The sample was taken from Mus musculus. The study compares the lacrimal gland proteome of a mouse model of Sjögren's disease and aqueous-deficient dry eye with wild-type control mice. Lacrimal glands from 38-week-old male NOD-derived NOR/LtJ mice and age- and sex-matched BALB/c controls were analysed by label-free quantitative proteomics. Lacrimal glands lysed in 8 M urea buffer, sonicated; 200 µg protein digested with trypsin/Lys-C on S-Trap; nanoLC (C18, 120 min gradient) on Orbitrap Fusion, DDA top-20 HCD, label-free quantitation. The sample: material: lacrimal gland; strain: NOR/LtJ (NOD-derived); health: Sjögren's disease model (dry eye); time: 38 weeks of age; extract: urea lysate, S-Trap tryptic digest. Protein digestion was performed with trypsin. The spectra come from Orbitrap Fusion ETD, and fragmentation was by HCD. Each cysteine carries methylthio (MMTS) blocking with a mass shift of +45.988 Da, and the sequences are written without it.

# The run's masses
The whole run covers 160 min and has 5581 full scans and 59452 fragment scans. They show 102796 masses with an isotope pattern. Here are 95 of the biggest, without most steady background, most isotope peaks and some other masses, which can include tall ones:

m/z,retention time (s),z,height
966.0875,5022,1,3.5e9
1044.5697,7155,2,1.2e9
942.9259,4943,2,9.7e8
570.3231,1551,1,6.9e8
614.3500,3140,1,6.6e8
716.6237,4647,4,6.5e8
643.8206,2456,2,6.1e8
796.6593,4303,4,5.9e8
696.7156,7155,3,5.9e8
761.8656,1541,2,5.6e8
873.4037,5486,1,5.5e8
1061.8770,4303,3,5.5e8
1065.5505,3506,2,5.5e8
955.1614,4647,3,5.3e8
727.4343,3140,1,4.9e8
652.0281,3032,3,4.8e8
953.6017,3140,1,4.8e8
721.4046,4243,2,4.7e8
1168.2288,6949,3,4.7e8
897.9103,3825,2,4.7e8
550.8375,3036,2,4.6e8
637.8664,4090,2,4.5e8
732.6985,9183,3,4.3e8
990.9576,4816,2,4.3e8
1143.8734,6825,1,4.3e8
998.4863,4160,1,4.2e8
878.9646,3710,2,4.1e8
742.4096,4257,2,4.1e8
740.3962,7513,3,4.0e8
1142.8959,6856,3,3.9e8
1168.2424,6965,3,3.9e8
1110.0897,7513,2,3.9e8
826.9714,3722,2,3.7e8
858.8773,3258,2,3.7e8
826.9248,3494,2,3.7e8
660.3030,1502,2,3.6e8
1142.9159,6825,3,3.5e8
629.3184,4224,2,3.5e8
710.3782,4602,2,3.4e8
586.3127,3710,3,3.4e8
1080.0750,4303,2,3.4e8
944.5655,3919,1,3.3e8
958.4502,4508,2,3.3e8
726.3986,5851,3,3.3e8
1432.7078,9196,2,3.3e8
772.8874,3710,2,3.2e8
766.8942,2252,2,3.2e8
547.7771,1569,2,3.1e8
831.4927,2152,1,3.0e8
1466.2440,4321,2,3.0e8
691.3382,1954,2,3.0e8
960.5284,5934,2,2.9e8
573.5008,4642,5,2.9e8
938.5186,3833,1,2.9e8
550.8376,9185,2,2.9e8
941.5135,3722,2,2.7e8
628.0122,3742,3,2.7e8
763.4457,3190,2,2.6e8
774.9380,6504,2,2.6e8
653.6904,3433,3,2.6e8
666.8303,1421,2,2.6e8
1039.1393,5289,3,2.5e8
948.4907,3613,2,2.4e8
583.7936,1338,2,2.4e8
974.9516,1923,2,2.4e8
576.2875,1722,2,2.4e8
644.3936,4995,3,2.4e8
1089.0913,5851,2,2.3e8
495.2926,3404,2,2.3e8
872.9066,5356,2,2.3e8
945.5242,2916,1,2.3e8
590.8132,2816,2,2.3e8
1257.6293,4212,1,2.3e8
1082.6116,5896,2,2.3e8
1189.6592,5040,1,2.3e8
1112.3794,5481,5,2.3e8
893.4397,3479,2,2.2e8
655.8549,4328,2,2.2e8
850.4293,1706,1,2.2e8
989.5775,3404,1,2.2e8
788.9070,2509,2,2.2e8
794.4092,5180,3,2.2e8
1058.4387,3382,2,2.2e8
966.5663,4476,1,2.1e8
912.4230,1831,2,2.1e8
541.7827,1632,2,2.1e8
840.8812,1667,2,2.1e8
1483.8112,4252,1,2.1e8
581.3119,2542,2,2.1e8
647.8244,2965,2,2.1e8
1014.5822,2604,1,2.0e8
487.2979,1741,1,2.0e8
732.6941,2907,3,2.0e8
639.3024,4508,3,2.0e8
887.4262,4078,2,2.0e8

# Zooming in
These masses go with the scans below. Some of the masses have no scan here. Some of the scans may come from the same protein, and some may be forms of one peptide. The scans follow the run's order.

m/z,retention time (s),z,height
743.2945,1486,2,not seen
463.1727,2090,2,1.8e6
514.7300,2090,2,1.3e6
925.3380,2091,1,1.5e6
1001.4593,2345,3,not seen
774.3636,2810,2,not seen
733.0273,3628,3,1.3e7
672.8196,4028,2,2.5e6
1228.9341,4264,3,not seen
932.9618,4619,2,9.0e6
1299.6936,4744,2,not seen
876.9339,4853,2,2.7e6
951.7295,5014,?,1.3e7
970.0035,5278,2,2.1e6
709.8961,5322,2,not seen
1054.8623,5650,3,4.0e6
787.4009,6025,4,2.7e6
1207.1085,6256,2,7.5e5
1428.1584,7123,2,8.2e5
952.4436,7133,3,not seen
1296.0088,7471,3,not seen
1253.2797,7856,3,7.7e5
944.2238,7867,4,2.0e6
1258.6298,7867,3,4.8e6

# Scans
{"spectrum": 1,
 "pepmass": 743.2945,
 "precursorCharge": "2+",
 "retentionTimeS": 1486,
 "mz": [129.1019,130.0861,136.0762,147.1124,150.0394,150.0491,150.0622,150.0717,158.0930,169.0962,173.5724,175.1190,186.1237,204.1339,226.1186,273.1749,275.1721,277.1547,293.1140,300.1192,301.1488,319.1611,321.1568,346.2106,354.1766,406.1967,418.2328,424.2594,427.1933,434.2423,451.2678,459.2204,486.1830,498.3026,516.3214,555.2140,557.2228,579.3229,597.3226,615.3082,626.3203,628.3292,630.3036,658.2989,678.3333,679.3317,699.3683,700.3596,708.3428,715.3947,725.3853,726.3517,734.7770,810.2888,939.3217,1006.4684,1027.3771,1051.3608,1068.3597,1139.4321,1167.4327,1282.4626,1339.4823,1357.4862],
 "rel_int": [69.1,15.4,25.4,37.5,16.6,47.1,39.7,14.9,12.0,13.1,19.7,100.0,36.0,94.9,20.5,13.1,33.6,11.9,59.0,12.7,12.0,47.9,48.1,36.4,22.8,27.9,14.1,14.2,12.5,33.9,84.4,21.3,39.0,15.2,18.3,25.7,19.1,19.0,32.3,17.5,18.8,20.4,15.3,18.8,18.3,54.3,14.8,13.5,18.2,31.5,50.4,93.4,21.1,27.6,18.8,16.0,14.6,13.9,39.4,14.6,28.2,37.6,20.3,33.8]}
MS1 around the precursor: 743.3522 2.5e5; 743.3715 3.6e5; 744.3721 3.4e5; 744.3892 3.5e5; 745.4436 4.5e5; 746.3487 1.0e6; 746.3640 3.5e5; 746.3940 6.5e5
Fragment matches:
| m/z | ion |
|---|---|
| 147.1124 | y1 +K |
| 204.1339 | y2 +G |
| 319.1611 | y3 +D |
| 418.2328 | y4 +V |
| 1027.3771 | y9 |
| 1357.4862 | y13 |
| 186.1237 | b2 +KG |
| 459.2204 | b5 +TGD |
| 810.2888 | b8 +CSD |
| 939.3217 | b9 +E |
| 1068.3597 | b10 +E |
| 1167.4327 | b11 +V |
| 1282.4626 | b12 +D |
| 1339.4823 | b13 +G |
| 129.1019 | y1-H2O |
| 130.0861 | y1-NH3 |
| 301.1488 | y3-H2O |
| 658.2989 | y6-H2O |
| 169.0962 | b2-NH3 |
| 1139.4321 | a11 |
| 734.7770 | precursor-NH3++ |
Shortlist:
1. KGTGDCSDEEVDGK (confidence 99%)

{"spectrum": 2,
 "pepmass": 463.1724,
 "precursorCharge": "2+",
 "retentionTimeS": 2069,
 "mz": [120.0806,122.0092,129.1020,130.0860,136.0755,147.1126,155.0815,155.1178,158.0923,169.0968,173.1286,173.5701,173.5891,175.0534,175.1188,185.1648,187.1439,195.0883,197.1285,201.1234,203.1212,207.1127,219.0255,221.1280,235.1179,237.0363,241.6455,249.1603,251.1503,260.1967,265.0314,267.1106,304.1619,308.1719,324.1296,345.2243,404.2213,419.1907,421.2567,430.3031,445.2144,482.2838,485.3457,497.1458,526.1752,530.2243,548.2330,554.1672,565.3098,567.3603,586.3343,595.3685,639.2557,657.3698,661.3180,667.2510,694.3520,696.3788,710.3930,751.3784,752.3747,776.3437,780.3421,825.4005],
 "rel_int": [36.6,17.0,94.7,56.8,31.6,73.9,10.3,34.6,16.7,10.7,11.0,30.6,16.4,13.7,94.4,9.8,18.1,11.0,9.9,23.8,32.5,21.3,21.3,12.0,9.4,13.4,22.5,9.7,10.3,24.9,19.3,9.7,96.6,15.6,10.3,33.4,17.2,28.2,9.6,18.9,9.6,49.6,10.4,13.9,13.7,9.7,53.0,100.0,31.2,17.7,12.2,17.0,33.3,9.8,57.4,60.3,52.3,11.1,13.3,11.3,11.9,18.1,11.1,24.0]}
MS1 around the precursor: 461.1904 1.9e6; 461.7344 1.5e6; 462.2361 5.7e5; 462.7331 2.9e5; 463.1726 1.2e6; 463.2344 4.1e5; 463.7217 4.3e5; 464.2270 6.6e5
Fragment matches:
| m/z | ion |
|---|---|
| 175.1188 | y1 +R |
| 304.1619 | y2 +E |
| 419.1907 | y3 +D |
| 548.2330 | y4 +E |
| 661.3180 | y5 +L |
| 776.3437 | y6 +D |
| 265.0314 | b2 +CD |
| 158.0923 | y1-NH3 |
| 530.2243 | y4-H2O |
| 122.0092 | a1 |
| 237.0363 | a2 |
Shortlist:
1. CDLEDER (confidence 99%)

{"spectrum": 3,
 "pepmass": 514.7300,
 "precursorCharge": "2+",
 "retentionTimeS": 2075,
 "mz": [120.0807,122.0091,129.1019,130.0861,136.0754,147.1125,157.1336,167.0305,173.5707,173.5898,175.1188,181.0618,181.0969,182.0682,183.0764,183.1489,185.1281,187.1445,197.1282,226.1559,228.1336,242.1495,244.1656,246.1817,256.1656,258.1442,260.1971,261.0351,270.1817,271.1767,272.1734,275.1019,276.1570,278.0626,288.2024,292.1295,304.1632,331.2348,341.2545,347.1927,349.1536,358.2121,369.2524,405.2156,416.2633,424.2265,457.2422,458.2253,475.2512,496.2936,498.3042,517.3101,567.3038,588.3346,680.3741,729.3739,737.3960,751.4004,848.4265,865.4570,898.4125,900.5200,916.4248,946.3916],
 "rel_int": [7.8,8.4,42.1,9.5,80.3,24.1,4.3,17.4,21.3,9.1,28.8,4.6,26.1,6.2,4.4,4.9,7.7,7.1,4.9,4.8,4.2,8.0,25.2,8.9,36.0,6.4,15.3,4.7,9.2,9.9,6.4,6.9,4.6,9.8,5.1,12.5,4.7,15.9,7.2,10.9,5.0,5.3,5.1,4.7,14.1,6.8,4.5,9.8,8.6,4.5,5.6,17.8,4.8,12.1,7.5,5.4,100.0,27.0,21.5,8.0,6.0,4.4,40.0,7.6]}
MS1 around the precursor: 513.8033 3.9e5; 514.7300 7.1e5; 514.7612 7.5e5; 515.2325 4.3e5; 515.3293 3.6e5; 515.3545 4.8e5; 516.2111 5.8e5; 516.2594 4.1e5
Fragment matches:
| m/z | ion |
|---|---|
| 147.1125 | y1 +K |
| 276.1570 | y2 +E |
| 347.1927 | y3 +A |
| 475.2512 | y4 +Q |
| 588.3346 | y5 +L |
| 751.4004 | y6 +Y |
| 278.0626 | b2 +CQ |
| 129.1019 | y1-H2O |
| 130.0861 | y1-NH3 |
| 258.1442 | y2-H2O |
| 457.2422 | y4-H2O |
| 458.2253 | y4-NH3 |
| 261.0351 | b2-NH3 |
| 122.0091 | a1 |
| 405.2156 | int. QYL |
| 136.0754 | Imm-Y |
Shortlist:
1. CQYLQAEK (confidence 99%)
Further peaks fit a co-eluting peptide: YQGYTGALR [z=2] - y1 175.1188, y2 288.2024, b2 292.1295, b3 349.1536, y4 416.2633, y5 517.3101, y6 680.3741, y7 737.3960, y8 865.4570

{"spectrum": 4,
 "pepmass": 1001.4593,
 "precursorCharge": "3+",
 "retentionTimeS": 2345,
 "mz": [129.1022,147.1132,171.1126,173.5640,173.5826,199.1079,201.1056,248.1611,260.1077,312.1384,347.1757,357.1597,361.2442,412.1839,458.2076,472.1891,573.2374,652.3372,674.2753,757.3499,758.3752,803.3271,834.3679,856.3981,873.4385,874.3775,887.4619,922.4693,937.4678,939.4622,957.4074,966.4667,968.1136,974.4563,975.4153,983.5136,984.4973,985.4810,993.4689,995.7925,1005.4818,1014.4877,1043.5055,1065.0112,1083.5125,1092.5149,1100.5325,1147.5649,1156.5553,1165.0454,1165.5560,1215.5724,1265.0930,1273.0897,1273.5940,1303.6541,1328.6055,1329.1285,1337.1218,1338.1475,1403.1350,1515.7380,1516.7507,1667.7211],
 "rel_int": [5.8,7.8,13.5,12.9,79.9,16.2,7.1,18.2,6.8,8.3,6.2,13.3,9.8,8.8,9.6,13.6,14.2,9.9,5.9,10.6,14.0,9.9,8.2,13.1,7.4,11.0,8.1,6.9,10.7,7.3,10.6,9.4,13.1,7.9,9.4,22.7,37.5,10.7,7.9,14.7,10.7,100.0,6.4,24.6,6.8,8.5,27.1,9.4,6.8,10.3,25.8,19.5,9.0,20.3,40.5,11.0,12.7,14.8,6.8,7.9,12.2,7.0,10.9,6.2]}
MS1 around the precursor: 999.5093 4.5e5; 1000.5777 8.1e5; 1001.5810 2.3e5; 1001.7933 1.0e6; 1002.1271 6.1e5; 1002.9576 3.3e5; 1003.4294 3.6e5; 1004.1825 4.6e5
Fragment matches:
| m/z | ion |
|---|---|
| 147.1132 | y1 +K |
| 248.1611 | y2 +T |
| 361.2442 | y3 +L |
| 1147.5649 | y12 |
| 1303.6541 | y13 +R |
| 652.3372 | y13++ |
| 1515.7380 | y15 +PD |
| 758.3752 | y15++ |
| 1014.4877 | y20++ |
| 1065.0112 | y21++ +T |
| 1100.5325 | y22++ +A |
| 1165.0454 | y23++ +E |
| 1215.5724 | y24++ +T |
| 1273.0897 | y25++ +D |
| 1337.1218 | y26++ +Q |
| 199.1079 | b2 +TP |
| 458.2076 | b4 +MQ |
| 573.2374 | b5 +D |
| 674.2753 | b6 +T |
| 803.3271 | b7 +E |
| 874.3775 | b8 +A |
| 975.4153 | b9 +T |
| 129.1022 | y1-H2O |
| 1005.4818 | y20-H2O++ |
| 1156.5553 | y23-NH3++ |
| 1328.6055 | y26-NH3++ |
| 312.1384 | b3-H2O |
| 957.4074 | b9-H2O |
| 171.1126 | a2 |
| 995.7925 | precursor-NH3+++ |
| 260.1077 | int. MQ |
| 357.1597 | int. PMQ |
| 412.1839 | int. PGEQ |
| 472.1891 | int. PMQD |
| 1165.5560 | y23++ M+1 |
| 1273.5940 | y25++ M+1 |
| 1516.7507 | y15 M+1 |
Shortlist:
1. TPMQDTEATPGEQTPDRPQSGSGGSELTK (confidence 99%)

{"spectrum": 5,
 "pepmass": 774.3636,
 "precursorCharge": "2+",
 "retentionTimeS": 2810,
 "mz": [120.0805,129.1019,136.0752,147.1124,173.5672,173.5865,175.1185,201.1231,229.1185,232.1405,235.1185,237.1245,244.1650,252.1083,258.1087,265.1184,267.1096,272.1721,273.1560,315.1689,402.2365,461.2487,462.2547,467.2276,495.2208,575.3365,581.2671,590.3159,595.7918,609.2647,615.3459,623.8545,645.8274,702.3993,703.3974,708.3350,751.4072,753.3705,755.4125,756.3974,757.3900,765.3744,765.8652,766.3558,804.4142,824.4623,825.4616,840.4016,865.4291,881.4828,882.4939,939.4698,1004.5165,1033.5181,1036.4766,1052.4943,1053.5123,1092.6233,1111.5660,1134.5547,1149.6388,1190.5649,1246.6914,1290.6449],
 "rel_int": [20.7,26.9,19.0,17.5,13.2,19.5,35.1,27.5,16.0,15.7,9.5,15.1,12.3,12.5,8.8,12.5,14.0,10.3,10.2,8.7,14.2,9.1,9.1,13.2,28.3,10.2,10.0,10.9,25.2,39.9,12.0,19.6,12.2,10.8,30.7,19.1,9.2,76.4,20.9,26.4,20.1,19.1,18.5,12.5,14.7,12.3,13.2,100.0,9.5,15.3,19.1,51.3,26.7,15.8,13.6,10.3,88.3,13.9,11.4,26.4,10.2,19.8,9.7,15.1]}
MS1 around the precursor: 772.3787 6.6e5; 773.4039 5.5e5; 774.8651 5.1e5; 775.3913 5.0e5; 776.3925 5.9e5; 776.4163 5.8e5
Fragment matches:
| m/z | ion |
|---|---|
| 175.1185 | y1 +R |
| 753.3705 | y6 |
| 840.4016 | y7 +S |
| 939.4698 | y8 +V |
| 1053.5123 | y9 +N |
| 1190.5649 | y10 +H |
| 595.7918 | y10++ |
| 229.1185 | b2 +DL |
| 495.2208 | b4 +EH |
| 609.2647 | b5 +N |
| 708.3350 | b6 +V |
| 201.1231 | a2 |
| 467.2276 | a4 |
| 581.2671 | a5 |
| 252.1083 | int. HN |
| 267.1096 | int. EH |
| 120.0805 | Imm-F |
| 136.0752 | Imm-Y |
Shortlist:
1. DLEHNVSPGYNFR (confidence 99%)
Further peaks fit a co-eluting peptide: ADASSLTVDVTSPASK [z=2] - y1 147.1124, b3 258.1087, y4 402.2365, y6 590.3159, y8 804.4142

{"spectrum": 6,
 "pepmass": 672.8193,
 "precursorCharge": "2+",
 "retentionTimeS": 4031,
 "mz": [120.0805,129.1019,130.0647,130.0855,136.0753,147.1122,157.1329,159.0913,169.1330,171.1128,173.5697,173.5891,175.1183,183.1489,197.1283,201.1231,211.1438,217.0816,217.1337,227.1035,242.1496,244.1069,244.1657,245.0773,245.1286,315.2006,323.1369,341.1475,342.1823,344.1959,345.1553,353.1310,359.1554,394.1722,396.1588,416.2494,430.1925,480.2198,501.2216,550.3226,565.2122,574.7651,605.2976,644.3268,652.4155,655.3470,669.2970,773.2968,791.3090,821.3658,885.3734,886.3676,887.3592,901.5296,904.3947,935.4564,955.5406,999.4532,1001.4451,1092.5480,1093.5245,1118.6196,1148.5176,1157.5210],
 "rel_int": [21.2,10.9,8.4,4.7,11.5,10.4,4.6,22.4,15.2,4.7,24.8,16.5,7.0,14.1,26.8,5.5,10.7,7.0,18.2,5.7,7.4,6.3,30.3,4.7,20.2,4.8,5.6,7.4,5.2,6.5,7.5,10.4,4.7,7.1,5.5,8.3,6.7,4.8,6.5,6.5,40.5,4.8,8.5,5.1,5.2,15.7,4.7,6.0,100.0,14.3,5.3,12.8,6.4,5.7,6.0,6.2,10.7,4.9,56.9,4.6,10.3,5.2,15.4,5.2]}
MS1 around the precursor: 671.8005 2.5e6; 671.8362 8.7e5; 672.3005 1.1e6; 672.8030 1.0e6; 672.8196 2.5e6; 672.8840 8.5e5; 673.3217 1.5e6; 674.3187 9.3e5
Fragment matches:
| m/z | ion |
|---|---|
| 147.1122 | y1 +K |
| 353.1310 | y3 +GC |
| 565.2122 | y5 +PD |
| 791.3090 | y7 +PE |
| 396.1588 | y7++ |
| 904.3947 | y8 +I |
| 1001.4451 | y9 +P |
| 501.2216 | y9++ |
| 1148.5176 | y10 +F |
| 574.7651 | y10++ |
| 197.1283 | b2 +VP |
| 344.1959 | b3 +F |
| 129.1019 | y1-H2O |
| 130.0855 | y1-NH3 |
| 773.2968 | y7-H2O |
| 886.3676 | y8-H2O |
| 887.3592 | y8-NH3 |
| 169.1330 | a2 |
| 183.1489 | int. PI-CO |
| 211.1438 | int. PI |
| 217.1337 | int. PF-CO |
| 227.1035 | int. PE |
| 245.1286 | int. PF |
| 342.1823 | int. PFP |
| 120.0805 | Imm-F |
Shortlist:
1. VPFPIPEPDGCK (confidence 99%)

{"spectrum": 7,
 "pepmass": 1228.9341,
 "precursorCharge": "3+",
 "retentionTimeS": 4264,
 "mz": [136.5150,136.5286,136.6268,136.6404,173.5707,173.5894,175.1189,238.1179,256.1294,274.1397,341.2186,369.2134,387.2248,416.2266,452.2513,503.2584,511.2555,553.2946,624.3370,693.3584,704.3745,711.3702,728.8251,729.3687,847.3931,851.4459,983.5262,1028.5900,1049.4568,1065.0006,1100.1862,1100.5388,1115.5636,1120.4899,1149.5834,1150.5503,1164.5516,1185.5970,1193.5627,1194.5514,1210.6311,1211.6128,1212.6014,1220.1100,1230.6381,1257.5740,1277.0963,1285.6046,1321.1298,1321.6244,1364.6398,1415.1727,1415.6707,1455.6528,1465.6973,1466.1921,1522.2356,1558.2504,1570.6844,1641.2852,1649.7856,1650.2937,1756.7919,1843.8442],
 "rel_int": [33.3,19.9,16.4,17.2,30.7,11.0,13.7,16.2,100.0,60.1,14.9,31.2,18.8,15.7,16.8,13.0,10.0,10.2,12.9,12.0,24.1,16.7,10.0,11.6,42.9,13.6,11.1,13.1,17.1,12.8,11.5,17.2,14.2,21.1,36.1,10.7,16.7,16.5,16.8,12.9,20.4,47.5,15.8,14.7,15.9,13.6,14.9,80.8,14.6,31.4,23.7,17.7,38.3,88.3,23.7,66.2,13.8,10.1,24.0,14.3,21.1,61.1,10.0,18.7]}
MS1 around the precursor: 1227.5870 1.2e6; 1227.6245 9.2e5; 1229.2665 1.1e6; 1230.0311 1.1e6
Fragment matches:
| m/z | ion |
|---|---|
| 175.1189 | y1 +R |
| 416.2266 | y4 +PGS |
| 503.2584 | y5 +S |
| 847.3931 | y9 |
| 1049.4568 | y11 +SD |
| 1120.4899 | y12 +A |
| 1455.6528 | y15 +PTH |
| 1570.6844 | y16 +D |
| 1756.7919 | y18 +SV |
| 1065.0006 | y22++ |
| 1193.5627 | y25++ +SAV |
| 1285.6046 | y27++ +PS |
| 1321.1298 | y28++ +A |
| 1364.6398 | y29++ +S |
| 1415.1727 | y30++ +T |
| 1465.6973 | y31++ +T |
| 1522.2356 | y32++ +L |
| 1649.7856 | y35++ +PSA |
| 274.1397 | b3 +SSV |
| 387.2248 | b4 +L |
| 1277.0963 | y27-NH3++ |
| 1641.2852 | y35-NH3++ |
| 256.1294 | b3-H2O |
| 369.2134 | b4-H2O |
| 553.2946 | b6-H2O |
| 624.3370 | b7-H2O |
| 1321.6244 | y28++ M+1 |
| 1415.6707 | y30++ M+1 |
| 1466.1921 | y31++ M+1 |
| 1650.2937 | y35++ M+1 |
Shortlist:
1. SSVLPSALTTSAPSSAVSVVSSVDPTHASDTGGESPGSR (confidence 99%)

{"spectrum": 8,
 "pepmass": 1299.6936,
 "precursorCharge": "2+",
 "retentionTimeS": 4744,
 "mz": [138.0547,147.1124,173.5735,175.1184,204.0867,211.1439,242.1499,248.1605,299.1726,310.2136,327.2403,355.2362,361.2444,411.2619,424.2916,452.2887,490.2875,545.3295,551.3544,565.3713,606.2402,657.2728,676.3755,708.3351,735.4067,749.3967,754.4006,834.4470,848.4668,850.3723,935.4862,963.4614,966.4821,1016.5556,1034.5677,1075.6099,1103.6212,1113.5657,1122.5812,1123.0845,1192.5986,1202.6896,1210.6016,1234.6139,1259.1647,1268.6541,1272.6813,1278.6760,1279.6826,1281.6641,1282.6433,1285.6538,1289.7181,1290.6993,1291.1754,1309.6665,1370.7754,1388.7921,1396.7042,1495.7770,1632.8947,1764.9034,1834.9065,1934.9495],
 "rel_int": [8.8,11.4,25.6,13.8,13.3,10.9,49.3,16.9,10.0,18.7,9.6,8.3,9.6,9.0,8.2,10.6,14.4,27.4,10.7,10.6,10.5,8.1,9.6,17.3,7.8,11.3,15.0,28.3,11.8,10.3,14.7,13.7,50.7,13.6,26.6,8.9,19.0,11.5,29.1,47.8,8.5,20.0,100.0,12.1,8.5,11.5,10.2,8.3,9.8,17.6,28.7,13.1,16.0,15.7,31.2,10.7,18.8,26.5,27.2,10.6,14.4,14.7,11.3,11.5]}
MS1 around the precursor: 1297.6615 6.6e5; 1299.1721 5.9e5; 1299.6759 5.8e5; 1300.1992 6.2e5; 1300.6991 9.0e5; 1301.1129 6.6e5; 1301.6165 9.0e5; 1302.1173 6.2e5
Fragment matches:
| m/z | ion |
|---|---|
| 147.1124 | y1 +K |
| 248.1605 | y2 +T |
| 361.2444 | y3 +I |
| 490.2875 | y4 +E |
| 754.4006 | y6 +TY |
| 966.4821 | y8 +PD |
| 1210.6016 | y10 +PF |
| 1309.6665 | y11 +V |
| 1396.7042 | y12 +S |
| 1495.7770 | y13 +V |
| 1934.9495 | y18 |
| 1122.5812 | y21++ +PLV |
| 242.1499 | b3 +AGI |
| 355.2362 | b4 +L |
| 452.2887 | b5 +P |
| 565.3713 | b6 +L |
| 1103.6212 | b12 |
| 1202.6896 | b13 +V |
| 1289.7181 | b14 +S |
| 1388.7921 | b15 +V |
| 1192.5986 | y10-H2O |
| 1370.7754 | b15-H2O |
| 327.2403 | a4 |
| 424.2916 | a5 |
| 1290.6993 | precursor-H2O++ |
| 1291.1754 | precursor-NH3++ |
| 211.1439 | int. LP |
| 310.2136 | int. PLV |
| 411.2619 | int. PLVT |
| 606.2402 | int. PDTYE |
| 1123.0845 | y21++ M+1 |
Shortlist:
1. AGILPLVTGSGHVSVPFPDTYEITK (confidence 99%)

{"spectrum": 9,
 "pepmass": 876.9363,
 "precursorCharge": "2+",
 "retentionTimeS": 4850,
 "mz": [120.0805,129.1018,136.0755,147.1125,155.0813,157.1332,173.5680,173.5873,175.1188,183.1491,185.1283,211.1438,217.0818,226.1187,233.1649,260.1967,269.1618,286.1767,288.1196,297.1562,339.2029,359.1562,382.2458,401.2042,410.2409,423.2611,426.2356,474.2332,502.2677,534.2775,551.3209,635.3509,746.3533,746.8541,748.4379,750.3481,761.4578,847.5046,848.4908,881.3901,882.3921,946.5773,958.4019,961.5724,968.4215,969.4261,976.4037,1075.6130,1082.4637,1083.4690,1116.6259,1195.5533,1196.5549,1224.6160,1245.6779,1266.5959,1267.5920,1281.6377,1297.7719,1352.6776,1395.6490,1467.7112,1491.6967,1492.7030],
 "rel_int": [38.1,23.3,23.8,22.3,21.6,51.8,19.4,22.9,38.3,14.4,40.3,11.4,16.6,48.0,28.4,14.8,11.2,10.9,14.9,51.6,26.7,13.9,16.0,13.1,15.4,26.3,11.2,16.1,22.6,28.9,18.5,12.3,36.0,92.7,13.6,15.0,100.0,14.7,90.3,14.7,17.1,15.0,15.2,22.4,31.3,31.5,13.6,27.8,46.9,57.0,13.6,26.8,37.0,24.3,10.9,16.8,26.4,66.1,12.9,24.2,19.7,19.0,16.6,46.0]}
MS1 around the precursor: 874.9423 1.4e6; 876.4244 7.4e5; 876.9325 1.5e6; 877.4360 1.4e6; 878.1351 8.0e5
Fragment matches:
| m/z | ion |
|---|---|
| 147.1125 | y1 +K |
| 260.1967 | y2 +I |
| 423.2611 | y3 +Y |
| 551.3209 | y4 +Q |
| 761.4578 | y6 +PL |
| 848.4908 | y7 +S |
| 961.5724 | y8 +L |
| 1075.6130 | y9 +N |
| 1224.6160 | y10 +C |
| 1281.6377 | y11 +G |
| 1352.6776 | y12 +A |
| 1467.7112 | y13 +D |
| 185.1283 | b2 +AL |
| 286.1767 | b3 +T |
| 401.2042 | b4 +D |
| 129.1018 | y1-H2O |
| 157.1332 | a2 |
| 288.1196 | int. TDA |
| 339.2029 | int. PLQ |
| 426.2356 | int. SPLQ |
| 502.2677 | int. PLQY |
| 136.0755 | Imm-Y |
Shortlist:
1. ALTDAGCNLSPLQYIK (confidence 99%)
Further peaks fit a co-eluting peptide: FIPGAALNSMTDMLDR [z=2] - y1 175.1188, y6 750.3481, y7 881.3901, y8 968.4215, y9 1082.4637, y10 1195.5533, y14 1491.6967

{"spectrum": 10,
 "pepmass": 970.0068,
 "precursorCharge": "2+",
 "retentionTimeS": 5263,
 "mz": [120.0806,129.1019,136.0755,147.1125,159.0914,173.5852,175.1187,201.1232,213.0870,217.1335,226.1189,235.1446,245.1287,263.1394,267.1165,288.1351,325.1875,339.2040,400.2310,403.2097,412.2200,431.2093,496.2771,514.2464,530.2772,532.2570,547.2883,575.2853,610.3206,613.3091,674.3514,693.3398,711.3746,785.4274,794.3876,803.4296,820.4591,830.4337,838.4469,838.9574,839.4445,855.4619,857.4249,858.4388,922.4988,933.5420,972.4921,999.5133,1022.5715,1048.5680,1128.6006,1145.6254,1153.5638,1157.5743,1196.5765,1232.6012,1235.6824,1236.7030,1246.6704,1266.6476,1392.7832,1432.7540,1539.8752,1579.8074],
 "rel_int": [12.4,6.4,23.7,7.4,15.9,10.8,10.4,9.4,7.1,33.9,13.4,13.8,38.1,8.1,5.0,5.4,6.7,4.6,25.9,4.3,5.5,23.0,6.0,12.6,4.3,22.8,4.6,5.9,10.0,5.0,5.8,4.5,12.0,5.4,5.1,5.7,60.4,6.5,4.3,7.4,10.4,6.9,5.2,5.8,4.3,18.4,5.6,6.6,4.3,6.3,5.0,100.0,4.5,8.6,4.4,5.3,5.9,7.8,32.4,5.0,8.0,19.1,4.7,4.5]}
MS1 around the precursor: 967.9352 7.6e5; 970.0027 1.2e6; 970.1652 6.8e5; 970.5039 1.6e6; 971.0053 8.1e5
Fragment matches:
| m/z | ion |
|---|---|
| 147.1125 | y1 +K |
| 496.2771 | y4 +SYV |
| 610.3206 | y5 +N |
| 820.4591 | y7 +PL |
| 933.5420 | y8 +I |
| 1048.5680 | y9 +D |
| 1145.6254 | y10 +P |
| 1246.6704 | y11 +T |
| 1432.7540 | y12 +W |
| 1579.8074 | y13 +F |
| 263.1394 | b2 +VY |
| 693.3398 | b5 +PFW |
| 794.3876 | b6 +T |
| 129.1019 | y1-H2O |
| 803.4296 | y7-NH3 |
| 1128.6006 | y10-NH3 |
| 830.4337 | y14-NH3++ |
| 245.1287 | b2-H2O |
| 235.1446 | a2 |
| 213.0870 | int. PD |
| 288.1351 | int. WT |
| 325.1875 | int. PLN |
| 412.2200 | int. PLNS |
| 431.2093 | int. PFW |
| 532.2570 | int. PFWT |
| 575.2853 | int. PLNSY |
| 674.3514 | int. PLNSYV |
| 120.0806 | Imm-F |
| 136.0755 | Imm-Y |
| 159.0914 | Imm-W |
Shortlist:
1. VYPFWTPDIPLNSYVK (confidence 99%)

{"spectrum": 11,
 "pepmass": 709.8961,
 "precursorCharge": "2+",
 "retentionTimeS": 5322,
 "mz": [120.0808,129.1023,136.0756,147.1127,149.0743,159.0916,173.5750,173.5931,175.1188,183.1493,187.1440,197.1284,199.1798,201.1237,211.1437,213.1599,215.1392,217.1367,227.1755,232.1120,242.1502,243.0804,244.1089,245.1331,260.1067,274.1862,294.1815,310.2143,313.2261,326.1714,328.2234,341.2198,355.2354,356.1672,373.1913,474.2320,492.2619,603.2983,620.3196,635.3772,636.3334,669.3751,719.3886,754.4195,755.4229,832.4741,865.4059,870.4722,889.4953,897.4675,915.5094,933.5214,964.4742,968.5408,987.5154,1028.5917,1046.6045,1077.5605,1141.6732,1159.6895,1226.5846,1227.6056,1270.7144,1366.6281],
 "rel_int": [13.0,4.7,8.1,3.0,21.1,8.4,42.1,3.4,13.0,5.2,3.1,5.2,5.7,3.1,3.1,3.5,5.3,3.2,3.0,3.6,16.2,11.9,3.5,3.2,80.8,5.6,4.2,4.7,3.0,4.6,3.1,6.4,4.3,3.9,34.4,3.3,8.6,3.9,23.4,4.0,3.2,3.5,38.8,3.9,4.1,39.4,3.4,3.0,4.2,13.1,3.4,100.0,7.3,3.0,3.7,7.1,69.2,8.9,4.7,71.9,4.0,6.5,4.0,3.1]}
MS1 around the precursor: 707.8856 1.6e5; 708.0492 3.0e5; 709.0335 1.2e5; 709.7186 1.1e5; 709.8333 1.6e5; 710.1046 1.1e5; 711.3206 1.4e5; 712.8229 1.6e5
Fragment matches:
| m/z | ion |
|---|---|
| 175.1188 | y1 +R |
| 274.1862 | y2 +V |
| 492.2619 | y4 +SM |
| 620.3196 | y5 +Q |
| 719.3886 | y6 +V |
| 832.4741 | y7 +L |
| 933.5214 | y8 +T |
| 1046.6045 | y9 +L |
| 1159.6895 | y10 +L |
| 260.1067 | b2 +MQ |
| 373.1913 | b3 +L |
| 603.2983 | y5-NH3 |
| 915.5094 | y8-H2O |
| 1028.5917 | y9-H2O |
| 1141.6732 | y10-H2O |
| 1270.7144 | y11-NH3 |
| 635.3772 | y11-H2O++ |
| 243.0804 | b2-NH3 |
| 356.1672 | b3-NH3 |
| 232.1120 | a2 |
| 187.1440 | int. LT-CO |
| 197.1284 | int. LT-H2O |
| 199.1798 | int. LL-CO |
| 213.1599 | int. LV |
| 215.1392 | int. LT |
| 227.1755 | int. LL |
| 310.2143 | int. LLT-H2O |
| 328.2234 | int. LLT |
| 355.2354 | int. QLL |
Shortlist:
1. MQLLTLVQSMVR (confidence 99%)
Further peaks fit a co-eluting peptide: GALVIVNDLGGDFK [z=2] - y1 147.1127, b3 242.1502, y2 294.1815, b4 341.2198, y6 636.3334, y8 865.4059, y9 964.4742, y10 1077.5605

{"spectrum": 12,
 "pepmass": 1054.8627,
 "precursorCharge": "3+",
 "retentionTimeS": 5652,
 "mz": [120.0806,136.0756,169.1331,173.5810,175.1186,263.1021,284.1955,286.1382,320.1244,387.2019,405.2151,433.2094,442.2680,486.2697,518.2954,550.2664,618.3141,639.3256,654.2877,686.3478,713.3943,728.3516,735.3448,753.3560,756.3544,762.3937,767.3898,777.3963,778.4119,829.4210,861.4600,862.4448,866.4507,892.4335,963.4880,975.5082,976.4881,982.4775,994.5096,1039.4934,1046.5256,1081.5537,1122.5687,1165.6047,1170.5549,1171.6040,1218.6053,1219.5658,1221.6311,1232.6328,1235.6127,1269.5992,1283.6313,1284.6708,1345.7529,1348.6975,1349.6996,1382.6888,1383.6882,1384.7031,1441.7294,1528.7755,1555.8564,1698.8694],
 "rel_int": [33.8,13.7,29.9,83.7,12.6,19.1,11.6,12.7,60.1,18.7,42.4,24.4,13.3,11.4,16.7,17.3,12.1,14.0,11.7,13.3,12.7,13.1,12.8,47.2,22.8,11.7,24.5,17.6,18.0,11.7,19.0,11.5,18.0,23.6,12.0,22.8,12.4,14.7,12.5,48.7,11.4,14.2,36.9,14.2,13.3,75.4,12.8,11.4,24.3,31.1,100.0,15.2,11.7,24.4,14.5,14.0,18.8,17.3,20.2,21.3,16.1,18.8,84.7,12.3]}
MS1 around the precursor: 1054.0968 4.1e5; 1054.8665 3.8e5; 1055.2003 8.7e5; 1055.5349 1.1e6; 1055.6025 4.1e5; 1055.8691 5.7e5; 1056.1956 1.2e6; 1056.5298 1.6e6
Fragment matches:
| m/z | ion |
|---|---|
| 550.2664 | y4 |
| 777.3963 | y6 +NL |
| 892.4335 | y7 +D |
| 1039.4934 | y8 +F |
| 1235.6127 | y10 +PV |
| 618.3141 | y10++ |
| 1348.6975 | y11 +L |
| 263.1021 | b2 +FD |
| 320.1244 | b3 +G |
| 433.2094 | b4 +I |
| 486.2697 | y4-CH4SO |
| 713.3943 | y6-CH4SO |
| 829.4210 | y14-H2O++ |
| 1441.7294 | y26-H2O++ |
| 1170.5549 | b11-H2O |
| 1283.6313 | b12-H2O |
| 405.2151 | a4 |
| 284.1955 | int. GIL |
| 286.1382 | int. DGI |
| 120.0806 | Imm-F |
| 136.0756 | Imm-Y |
| 1349.6996 | y11 M+1 |
Shortlist:
1. FDGILGMGYPHISVNNVLPVFDNLM(+15.99)QQK (confidence 90%)

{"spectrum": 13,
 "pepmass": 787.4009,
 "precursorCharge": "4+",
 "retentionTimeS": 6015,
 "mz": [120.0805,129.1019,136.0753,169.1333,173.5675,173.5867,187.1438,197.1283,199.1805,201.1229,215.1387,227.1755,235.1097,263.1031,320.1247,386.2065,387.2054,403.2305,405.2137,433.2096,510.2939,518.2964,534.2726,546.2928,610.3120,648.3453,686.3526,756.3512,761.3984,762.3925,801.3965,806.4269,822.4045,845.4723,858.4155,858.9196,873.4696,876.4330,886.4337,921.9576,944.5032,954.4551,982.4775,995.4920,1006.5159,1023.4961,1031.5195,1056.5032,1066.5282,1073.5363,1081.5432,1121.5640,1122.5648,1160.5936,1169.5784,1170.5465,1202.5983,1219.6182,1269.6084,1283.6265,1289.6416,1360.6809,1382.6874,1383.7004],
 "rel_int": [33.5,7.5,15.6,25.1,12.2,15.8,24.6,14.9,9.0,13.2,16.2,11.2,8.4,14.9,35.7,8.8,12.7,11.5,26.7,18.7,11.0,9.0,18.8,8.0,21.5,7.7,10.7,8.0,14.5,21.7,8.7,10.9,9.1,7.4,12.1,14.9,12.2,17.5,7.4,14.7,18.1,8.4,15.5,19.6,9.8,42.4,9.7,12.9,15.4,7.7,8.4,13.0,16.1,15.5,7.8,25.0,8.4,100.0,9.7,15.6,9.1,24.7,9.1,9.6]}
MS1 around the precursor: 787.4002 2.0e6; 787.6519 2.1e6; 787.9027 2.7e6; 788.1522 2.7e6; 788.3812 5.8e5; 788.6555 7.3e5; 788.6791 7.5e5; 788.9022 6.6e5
Relative to scan 12, the neutral mass is about 15.99 Da lighter. Recurring here: that scan's b2, b3 and b4. Shifted by that mass: scan 12's y4 to 534.2726, y6 to 761.3984, y7 to 876.4330, y8 to 1023.4961, y10 to 1219.6182.
Fragment matches:
| m/z | ion |
|---|---|
| 403.2305 | y3 +QQK |
| 534.2726 | y4 +M |
| 761.3984 | y6 +NL |
| 876.4330 | y7 +D |
| 1023.4961 | y8 +F |
| 1122.5648 | y9 +V |
| 1219.6182 | y10 +P |
| 610.3120 | y10++ |
| 263.1031 | b2 +FD |
| 320.1247 | b3 +G |
| 433.2096 | b4 +I |
| 546.2928 | b5 +L |
| 801.3965 | b15++ |
| 858.4155 | b16++ +N |
| 129.1019 | y1-H2O |
| 386.2065 | y3-NH3 |
| 1202.5983 | y10-NH3 |
| 1170.5465 | b11-H2O |
| 1283.6265 | b12-H2O |
| 235.1097 | a2 |
| 405.2137 | a4 |
| 518.2964 | a5 |
| 169.1333 | int. PV-CO |
| 197.1283 | int. PV |
| 199.1805 | int. IL-CO |
| 201.1229 | int. IS |
| 227.1755 | int. IL |
| 648.3453 | int. PHISVN |
| 686.3526 | int. PVFDNL |
| 120.0805 | Imm-F |
| 136.0753 | Imm-Y |
| 858.9196 | b16++ M+1 |
Shortlist:
1. FDGILGMGYPHISVNNVLPVFDNLMQQK (confidence 99%)

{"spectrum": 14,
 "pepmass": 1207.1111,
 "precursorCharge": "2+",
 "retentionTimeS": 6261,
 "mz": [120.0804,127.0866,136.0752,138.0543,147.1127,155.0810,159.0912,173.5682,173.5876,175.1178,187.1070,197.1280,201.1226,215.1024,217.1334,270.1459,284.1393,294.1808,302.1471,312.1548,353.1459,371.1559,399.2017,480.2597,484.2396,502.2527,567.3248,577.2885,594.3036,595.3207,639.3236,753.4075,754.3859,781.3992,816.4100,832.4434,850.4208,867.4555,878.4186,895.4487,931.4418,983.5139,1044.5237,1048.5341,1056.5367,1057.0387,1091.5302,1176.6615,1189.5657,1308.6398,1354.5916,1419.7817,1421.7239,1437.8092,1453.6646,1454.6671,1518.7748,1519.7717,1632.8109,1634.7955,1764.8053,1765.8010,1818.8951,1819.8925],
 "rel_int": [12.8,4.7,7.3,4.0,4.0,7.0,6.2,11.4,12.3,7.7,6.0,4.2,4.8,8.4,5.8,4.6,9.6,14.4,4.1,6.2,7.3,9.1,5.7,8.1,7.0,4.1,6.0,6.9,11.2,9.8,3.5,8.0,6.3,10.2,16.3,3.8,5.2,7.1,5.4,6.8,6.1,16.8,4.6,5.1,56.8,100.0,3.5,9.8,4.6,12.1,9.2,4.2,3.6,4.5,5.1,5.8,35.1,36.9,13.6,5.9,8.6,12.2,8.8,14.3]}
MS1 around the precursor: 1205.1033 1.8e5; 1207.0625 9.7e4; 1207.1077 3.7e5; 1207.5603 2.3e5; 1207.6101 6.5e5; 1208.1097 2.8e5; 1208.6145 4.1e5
Fragment matches:
| m/z | ion |
|---|---|
| 175.1178 | y1 +R |
| 816.4100 | y6 |
| 931.4418 | y7 +D |
| 1044.5237 | y8 +L |
| 1308.6398 | y10 +TY |
| 1421.7239 | y11 +I |
| 1518.7748 | y12 +P |
| 1632.8109 | y13 +N |
| 1818.8951 | y14 +W |
| 1056.5367 | y17++ +PPV |
| 155.0810 | b2 +GP |
| 302.1471 | b3 +F |
| 399.2017 | b4 +P |
| 595.3207 | b6 +PV |
| 781.3992 | b7 +W |
| 895.4487 | b8 +N |
| 1189.5657 | y9-H2O |
| 284.1393 | b3-H2O |
| 878.4186 | b8-NH3 |
| 127.0866 | a2 |
| 567.3248 | a6 |
| 753.4075 | a7 |
| 867.4555 | a8 |
| 294.1808 | int. PPV |
| 480.2597 | int. PPVW |
| 594.3036 | int. PPVWN |
| 120.0804 | Imm-F |
| 136.0752 | Imm-Y |
| 159.0912 | Imm-W |
| 1057.0387 | y17++ M+1 |
| 1519.7717 | y12 M+1 |
| 1819.8925 | y14 M+1 |
Shortlist:
1. GPFPPVWNPITYLDNNNLWR (confidence 99%)

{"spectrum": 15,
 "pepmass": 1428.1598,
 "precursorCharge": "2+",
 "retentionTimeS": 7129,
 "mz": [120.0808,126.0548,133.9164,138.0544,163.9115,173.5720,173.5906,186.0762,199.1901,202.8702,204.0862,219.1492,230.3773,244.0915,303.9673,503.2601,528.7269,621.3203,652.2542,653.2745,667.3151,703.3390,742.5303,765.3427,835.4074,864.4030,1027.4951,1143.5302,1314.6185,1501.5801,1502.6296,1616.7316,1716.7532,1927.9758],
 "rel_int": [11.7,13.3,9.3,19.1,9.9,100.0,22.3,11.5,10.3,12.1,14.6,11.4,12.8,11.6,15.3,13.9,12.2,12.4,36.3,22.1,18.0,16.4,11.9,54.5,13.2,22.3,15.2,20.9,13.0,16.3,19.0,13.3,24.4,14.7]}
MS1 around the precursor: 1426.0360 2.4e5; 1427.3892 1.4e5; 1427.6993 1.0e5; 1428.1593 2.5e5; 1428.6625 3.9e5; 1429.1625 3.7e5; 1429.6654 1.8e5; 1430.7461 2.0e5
Fragment matches:
| m/z | ion |
|---|---|
| 503.2601 | y4 |
| 652.2542 | y5 +C |
| 765.3427 | y6 +L |
| 1027.4951 | b8 |
| 219.1492 | a2 |
| 120.0808 | Imm-F |
Shortlist:
1. VFDQYLNFITLEDDMFVLCNQNK (confidence 60%)
2. none of these (confidence 40%)

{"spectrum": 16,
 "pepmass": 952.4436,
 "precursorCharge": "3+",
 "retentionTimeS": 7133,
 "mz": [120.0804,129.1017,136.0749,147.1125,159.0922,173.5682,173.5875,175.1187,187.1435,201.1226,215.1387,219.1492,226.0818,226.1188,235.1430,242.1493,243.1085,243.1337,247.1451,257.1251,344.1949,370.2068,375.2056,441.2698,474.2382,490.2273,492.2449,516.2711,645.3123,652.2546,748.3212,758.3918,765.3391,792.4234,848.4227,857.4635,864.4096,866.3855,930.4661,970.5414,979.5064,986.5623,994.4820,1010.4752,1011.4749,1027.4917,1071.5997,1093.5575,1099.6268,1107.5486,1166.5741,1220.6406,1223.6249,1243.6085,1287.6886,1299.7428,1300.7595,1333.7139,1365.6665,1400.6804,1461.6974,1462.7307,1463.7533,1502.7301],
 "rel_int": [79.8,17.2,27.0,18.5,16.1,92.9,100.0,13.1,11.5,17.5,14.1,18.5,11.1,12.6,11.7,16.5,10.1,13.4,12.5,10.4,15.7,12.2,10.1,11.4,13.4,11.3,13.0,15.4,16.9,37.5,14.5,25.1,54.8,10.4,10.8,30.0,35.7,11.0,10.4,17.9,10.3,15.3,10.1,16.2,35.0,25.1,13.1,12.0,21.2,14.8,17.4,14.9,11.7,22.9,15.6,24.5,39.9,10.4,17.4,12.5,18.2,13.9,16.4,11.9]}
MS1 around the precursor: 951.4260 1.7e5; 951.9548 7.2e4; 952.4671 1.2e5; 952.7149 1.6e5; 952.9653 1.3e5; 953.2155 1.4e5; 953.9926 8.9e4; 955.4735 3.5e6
Fragment matches:
| m/z | ion |
|---|---|
| 147.1125 | y1 +K |
| 652.2546 | y5 |
| 765.3391 | y6 +L |
| 864.4096 | y7 +V |
| 1011.4749 | y8 +F |
| 247.1451 | b2 +VF |
| 490.2273 | b4 +DQ |
| 1027.4917 | b8 |
| 129.1017 | y1-H2O |
| 748.3212 | y6-NH3 |
| 1010.4752 | b8-NH3 |
| 1223.6249 | b10-H2O |
| 219.1492 | a2 |
| 375.2056 | int. LNF |
| 120.0804 | Imm-F |
| 136.0749 | Imm-Y |
Shortlist:
1. VFDQYLNFITLEDDMFVLCNQNK (confidence 90%)

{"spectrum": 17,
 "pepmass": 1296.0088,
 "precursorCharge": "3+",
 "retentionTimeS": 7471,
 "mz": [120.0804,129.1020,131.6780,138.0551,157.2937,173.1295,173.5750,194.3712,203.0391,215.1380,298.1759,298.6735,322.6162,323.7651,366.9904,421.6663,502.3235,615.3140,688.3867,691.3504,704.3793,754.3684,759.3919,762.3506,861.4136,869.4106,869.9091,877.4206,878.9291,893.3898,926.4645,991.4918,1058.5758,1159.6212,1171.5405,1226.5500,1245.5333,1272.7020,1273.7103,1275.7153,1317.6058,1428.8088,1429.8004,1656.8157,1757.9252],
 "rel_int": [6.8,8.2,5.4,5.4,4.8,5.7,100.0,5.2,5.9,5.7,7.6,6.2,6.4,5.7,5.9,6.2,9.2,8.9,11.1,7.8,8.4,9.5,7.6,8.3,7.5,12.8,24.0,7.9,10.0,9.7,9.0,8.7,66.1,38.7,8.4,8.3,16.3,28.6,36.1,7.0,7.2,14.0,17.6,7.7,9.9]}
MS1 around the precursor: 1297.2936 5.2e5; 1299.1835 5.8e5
Fragment matches:
| m/z | ion |
|---|---|
| 502.3235 | y4 |
| 704.3793 | y6 +SD |
| 1058.5758 | y10 |
| 1159.6212 | y11 +T |
| 1272.7020 | y12 +L |
| 1428.8088 | y14 +GV |
| 1757.9252 | y17 +TDL |
| 893.3898 | b7 |
| 991.4918 | b17++ |
| 129.1020 | y1-H2O |
| 762.3506 | b13-H2O++ |
| 869.4106 | b15-H2O++ |
| 298.1759 | int. PSL |
| 120.0804 | Imm-F |
| 869.9091 | b15-H2O++ M+1 |
| 1273.7103 | y12 M+1 |
| 1429.8004 | y14 M+1 |
Shortlist:
1. EEHPWVDYTSPSLITLLFTDLGVLTPSAVSDELIK (confidence 90%)

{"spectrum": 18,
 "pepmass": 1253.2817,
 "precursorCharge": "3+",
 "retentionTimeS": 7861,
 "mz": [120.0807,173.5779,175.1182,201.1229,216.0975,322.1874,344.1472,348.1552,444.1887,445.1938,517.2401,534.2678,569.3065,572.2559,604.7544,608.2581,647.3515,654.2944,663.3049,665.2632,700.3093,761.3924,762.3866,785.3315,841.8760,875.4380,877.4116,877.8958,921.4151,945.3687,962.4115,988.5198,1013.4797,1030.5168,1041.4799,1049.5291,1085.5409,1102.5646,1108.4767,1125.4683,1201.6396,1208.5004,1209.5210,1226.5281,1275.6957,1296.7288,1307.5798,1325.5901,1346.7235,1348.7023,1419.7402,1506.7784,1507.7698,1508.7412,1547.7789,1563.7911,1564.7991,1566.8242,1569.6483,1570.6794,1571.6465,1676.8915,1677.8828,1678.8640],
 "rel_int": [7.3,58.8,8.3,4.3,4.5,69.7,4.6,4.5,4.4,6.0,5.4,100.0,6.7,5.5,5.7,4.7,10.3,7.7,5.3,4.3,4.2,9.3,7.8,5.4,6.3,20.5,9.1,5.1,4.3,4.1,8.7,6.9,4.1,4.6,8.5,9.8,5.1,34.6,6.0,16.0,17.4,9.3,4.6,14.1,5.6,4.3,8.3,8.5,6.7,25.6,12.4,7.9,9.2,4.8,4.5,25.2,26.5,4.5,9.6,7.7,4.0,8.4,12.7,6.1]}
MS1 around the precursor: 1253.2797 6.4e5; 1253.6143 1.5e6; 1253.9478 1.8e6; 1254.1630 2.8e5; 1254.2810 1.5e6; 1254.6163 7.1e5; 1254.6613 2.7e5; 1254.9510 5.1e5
Fragment matches:
| m/z | ion |
|---|---|
| 175.1182 | y1 +R |
| 322.1874 | y2 +F |
| 534.2678 | y4 +PD |
| 647.3515 | y5 +I |
| 761.3924 | y6 +N |
| 875.4380 | y7 +N |
| 988.5198 | y8 +L |
| 1102.5646 | y9 +N |
| 1201.6396 | y10 +V |
| 1348.7023 | y11 +F |
| 1419.7402 | y12 +A |
| 1506.7784 | y13 +S |
| 1563.7911 | y14 +G |
| 1676.8915 | y15 +L |
| 444.1887 | b5 |
| 572.2559 | b6 +Q |
| 700.3093 | b7 +Q |
| 962.4115 | b9 +DF |
| 1125.4683 | b10 +Y |
| 1226.5281 | b11 +T |
| 1325.5901 | b12 +V |
| 1569.6483 | b14 +ED |
| 517.2401 | y4-NH3 |
| 1085.5409 | y9-NH3 |
| 945.3687 | b9-NH3 |
| 1208.5004 | b11-H2O |
| 1307.5798 | b12-H2O |
| 201.1229 | int. TV |
| 216.0975 | int. SQ |
| 344.1472 | int. VED |
| 445.1938 | int. TVED |
| 120.0807 | Imm-F |
| 1507.7698 | y13 M+1 |
| 1564.7991 | y14 M+1 |
| 1677.8828 | y15 M+1 |
Shortlist:
1. AGPSMQQDFYTVEDLASQLLGSAFVNLNNIPDFR (confidence 99%)

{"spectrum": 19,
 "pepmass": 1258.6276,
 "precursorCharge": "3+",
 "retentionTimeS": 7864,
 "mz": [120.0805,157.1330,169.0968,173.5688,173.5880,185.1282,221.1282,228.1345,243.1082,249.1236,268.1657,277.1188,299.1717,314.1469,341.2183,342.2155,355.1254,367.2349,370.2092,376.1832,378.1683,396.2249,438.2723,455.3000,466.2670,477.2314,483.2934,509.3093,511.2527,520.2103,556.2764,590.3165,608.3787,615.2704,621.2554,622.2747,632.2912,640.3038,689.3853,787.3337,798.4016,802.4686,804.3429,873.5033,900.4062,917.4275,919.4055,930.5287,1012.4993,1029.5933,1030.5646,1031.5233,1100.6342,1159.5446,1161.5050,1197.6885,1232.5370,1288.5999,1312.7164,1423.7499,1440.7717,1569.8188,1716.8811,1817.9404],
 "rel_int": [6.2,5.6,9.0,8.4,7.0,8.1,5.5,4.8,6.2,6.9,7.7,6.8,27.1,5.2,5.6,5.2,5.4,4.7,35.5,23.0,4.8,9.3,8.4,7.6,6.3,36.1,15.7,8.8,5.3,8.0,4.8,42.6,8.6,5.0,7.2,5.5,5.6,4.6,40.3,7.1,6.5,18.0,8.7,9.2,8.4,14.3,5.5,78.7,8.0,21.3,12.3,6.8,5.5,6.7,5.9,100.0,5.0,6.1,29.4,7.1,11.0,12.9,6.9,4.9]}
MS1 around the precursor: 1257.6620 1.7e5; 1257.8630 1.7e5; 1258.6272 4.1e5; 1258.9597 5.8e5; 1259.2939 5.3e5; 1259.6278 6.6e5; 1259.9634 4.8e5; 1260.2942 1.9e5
Fragment matches:
| m/z | ion |
|---|---|
| 376.1832 | y4 |
| 477.2314 | y5 +T |
| 590.3165 | y6 +L |
| 689.3853 | y7 +V |
| 802.4686 | y8 +I |
| 873.5033 | y9 +A |
| 930.5287 | y10 +G |
| 1029.5933 | y11 +V |
| 1100.6342 | y12 +A |
| 1197.6885 | y13 +P |
| 1312.7164 | y14 +D |
| 1440.7717 | y15 +Q |
| 1569.8188 | y16 +E |
| 1716.8811 | y17 +F |
| 1817.9404 | y18 +T |
| 185.1282 | b2 +AL |
| 299.1717 | b3 +N |
| 370.2092 | b4 +A |
| 483.2934 | b5 +L |
| 632.2912 | b6 +C |
| 804.3429 | b8 +N(+0.98)G |
| 917.4275 | b9 +L |
| 1159.5446 | b11 +IE |
| 1288.5999 | b12 +E |
| 1423.7499 | y15-NH3 |
| 466.2670 | b5-NH3 |
| 615.2704 | b6-NH3 |
| 900.4062 | b9-NH3 |
| 1012.4993 | b10-H2O |
| 157.1330 | a2 |
| 342.2155 | a4 |
| 455.3000 | a5 |
| 169.0968 | int. PA |
| 221.1282 | int. TF-CO |
| 228.1345 | int. LN |
| 243.1082 | int. NQ |
| 249.1236 | int. TF |
| 268.1657 | int. PAV |
| 277.1188 | int. FE |
| 314.1469 | int. NQA |
| 341.2183 | int. VGAI |
| 378.1683 | int. ETF |
| 396.2249 | int. PAVGA |
| 509.3093 | int. PAVGAI |
| 120.0805 | Imm-F |
Shortlist:
1. ALNALCN(+0.98)GLIEELNQALETFEQDPAVGAIVLTGGDK (confidence 95%)

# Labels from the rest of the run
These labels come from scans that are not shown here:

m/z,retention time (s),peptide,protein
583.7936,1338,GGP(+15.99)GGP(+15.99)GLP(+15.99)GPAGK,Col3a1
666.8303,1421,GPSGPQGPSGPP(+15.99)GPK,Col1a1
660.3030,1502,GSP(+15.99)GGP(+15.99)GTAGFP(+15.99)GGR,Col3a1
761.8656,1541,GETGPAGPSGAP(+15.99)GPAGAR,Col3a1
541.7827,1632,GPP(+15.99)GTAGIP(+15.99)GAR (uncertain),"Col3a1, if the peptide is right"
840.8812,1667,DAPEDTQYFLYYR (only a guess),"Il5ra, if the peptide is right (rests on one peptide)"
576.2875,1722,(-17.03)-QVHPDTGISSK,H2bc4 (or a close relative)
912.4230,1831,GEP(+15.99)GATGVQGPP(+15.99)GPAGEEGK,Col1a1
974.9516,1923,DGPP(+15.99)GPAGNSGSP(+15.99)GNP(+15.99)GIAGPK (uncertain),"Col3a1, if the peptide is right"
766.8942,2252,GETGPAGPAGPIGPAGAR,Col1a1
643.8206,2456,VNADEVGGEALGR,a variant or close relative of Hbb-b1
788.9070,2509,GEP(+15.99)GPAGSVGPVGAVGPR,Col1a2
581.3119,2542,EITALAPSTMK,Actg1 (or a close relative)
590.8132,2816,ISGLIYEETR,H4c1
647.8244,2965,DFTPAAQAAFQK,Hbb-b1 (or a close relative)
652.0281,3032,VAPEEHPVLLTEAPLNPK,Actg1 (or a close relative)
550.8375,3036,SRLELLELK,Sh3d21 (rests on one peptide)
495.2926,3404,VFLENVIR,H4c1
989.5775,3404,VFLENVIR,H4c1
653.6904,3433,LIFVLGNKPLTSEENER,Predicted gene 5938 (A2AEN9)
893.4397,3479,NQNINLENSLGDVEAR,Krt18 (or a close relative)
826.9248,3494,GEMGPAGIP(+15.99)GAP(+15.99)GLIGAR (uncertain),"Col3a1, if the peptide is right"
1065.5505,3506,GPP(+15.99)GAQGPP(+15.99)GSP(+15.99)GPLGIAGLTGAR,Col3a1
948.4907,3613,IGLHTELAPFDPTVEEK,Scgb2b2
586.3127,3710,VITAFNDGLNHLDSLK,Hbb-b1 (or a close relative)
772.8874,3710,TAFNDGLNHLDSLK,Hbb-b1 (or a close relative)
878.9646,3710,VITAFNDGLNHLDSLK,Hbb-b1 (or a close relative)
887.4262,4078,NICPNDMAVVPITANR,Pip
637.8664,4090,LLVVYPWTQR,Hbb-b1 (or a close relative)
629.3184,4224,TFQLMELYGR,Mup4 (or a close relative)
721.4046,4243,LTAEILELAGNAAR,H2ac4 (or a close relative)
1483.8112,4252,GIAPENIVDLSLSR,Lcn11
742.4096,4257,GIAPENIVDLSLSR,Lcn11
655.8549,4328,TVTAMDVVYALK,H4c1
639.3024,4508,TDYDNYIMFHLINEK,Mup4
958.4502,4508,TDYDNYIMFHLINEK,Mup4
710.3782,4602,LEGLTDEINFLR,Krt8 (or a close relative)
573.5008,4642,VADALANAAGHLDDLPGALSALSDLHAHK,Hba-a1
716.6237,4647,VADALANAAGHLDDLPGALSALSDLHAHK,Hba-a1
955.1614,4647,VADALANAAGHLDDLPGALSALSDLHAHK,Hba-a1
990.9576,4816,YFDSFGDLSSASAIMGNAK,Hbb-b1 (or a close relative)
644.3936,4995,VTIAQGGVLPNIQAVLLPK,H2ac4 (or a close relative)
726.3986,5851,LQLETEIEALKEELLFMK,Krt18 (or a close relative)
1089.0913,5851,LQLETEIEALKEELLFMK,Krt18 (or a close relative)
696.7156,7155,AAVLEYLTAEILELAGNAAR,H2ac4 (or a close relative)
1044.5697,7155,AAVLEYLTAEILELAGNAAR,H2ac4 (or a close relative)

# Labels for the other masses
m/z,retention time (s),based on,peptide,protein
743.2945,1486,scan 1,KGTGDCSDEEVDGK,Myh9
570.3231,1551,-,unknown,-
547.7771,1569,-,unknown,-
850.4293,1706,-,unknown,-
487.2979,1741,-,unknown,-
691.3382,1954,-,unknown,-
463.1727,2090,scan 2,CDLEDER,Rap1a (or a close relative)
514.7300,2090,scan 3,CQYLQAEK,Myh9
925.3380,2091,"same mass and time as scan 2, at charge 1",CDLEDER,Rap1a (or a close relative)
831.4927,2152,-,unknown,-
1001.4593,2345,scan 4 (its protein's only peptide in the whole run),TPMQDTEATPGEQTPDRPQSGSGGSELTK,Bhlha15 (rests on one peptide)
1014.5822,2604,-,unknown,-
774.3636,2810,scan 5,DLEHNVSPGYNFR,P2rx4
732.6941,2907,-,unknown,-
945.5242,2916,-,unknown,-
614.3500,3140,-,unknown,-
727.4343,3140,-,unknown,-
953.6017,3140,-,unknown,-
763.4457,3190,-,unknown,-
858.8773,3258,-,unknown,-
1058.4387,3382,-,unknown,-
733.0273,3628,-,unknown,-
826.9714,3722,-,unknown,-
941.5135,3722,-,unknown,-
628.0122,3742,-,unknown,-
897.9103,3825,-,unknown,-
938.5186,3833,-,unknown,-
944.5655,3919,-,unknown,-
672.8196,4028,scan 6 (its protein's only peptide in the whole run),VPFPIPEPDGCK,Npc2 (rests on one peptide)
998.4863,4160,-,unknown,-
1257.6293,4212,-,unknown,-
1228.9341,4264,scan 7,SSVLPSALTTSAPSSAVSVVSSVDPTHASDTGGESPGSR,Lrba
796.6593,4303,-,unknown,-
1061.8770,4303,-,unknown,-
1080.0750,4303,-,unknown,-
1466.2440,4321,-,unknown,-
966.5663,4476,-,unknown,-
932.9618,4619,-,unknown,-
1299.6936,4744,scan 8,AGILPLVTGSGHVSVPFPDTYEITK,Spcs3
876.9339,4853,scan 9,ALTDAGCNLSPLQYIK,Scfd1
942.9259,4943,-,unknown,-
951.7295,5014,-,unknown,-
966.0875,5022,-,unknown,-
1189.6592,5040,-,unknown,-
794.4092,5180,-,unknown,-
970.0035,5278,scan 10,VYPFWTPDIPLNSYVK,Ttc38
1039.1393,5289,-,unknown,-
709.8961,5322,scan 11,MQLLTLVQSMVR,Gimap4
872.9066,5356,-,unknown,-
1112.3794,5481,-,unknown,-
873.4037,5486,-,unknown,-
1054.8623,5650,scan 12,FDGILGMGYPHISVNNVLPVFDNLM(+15.99)QQK,Ctsd
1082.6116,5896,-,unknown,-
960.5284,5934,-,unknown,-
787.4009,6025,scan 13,FDGILGMGYPHISVNNVLPVFDNLMQQK,Ctsd
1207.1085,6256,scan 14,GPFPPVWNPITYLDNNNLWR,Maob
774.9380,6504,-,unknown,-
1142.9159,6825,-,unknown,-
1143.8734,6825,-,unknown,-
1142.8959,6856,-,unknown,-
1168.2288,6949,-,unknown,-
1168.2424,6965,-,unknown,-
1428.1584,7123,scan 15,VFDQYLNFITLEDDMFVLCNQNK (uncertain),"Scfd1, if the peptide is right"
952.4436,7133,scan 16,VFDQYLNFITLEDDMFVLCNQNK,Scfd1
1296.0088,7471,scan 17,EEHPWVDYTSPSLITLLFTDLGVLTPSAVSDELIK,Eif2b1
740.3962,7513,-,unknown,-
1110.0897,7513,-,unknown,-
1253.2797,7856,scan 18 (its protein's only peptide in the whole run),AGPSMQQDFYTVEDLASQLLGSAFVNLNNIPDFR,Xpo5 (rests on one peptide)
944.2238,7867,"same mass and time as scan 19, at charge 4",ALNALCN(+0.98)GLIEELNQALETFEQDPAVGAIVLTGGDK,Echs1
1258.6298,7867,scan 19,ALNALCN(+0.98)GLIEELNQALETFEQDPAVGAIVLTGGDK,Echs1
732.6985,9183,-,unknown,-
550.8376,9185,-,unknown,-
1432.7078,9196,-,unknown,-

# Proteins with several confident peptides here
- Scans 1 and 3: 2 peptides of Myosin-9 (Myh9, Q8VDD5). These scans cover residues 931-938 and 1937-1950 of its 1960 residues.
- Scans 9 and 16: 2 peptides of Sec1 family domain-containing protein 1 (Scfd1, Q8BRF7). These scans cover residues 143-165 and 476-491 of its 639 residues. Scan 15 may belong here too.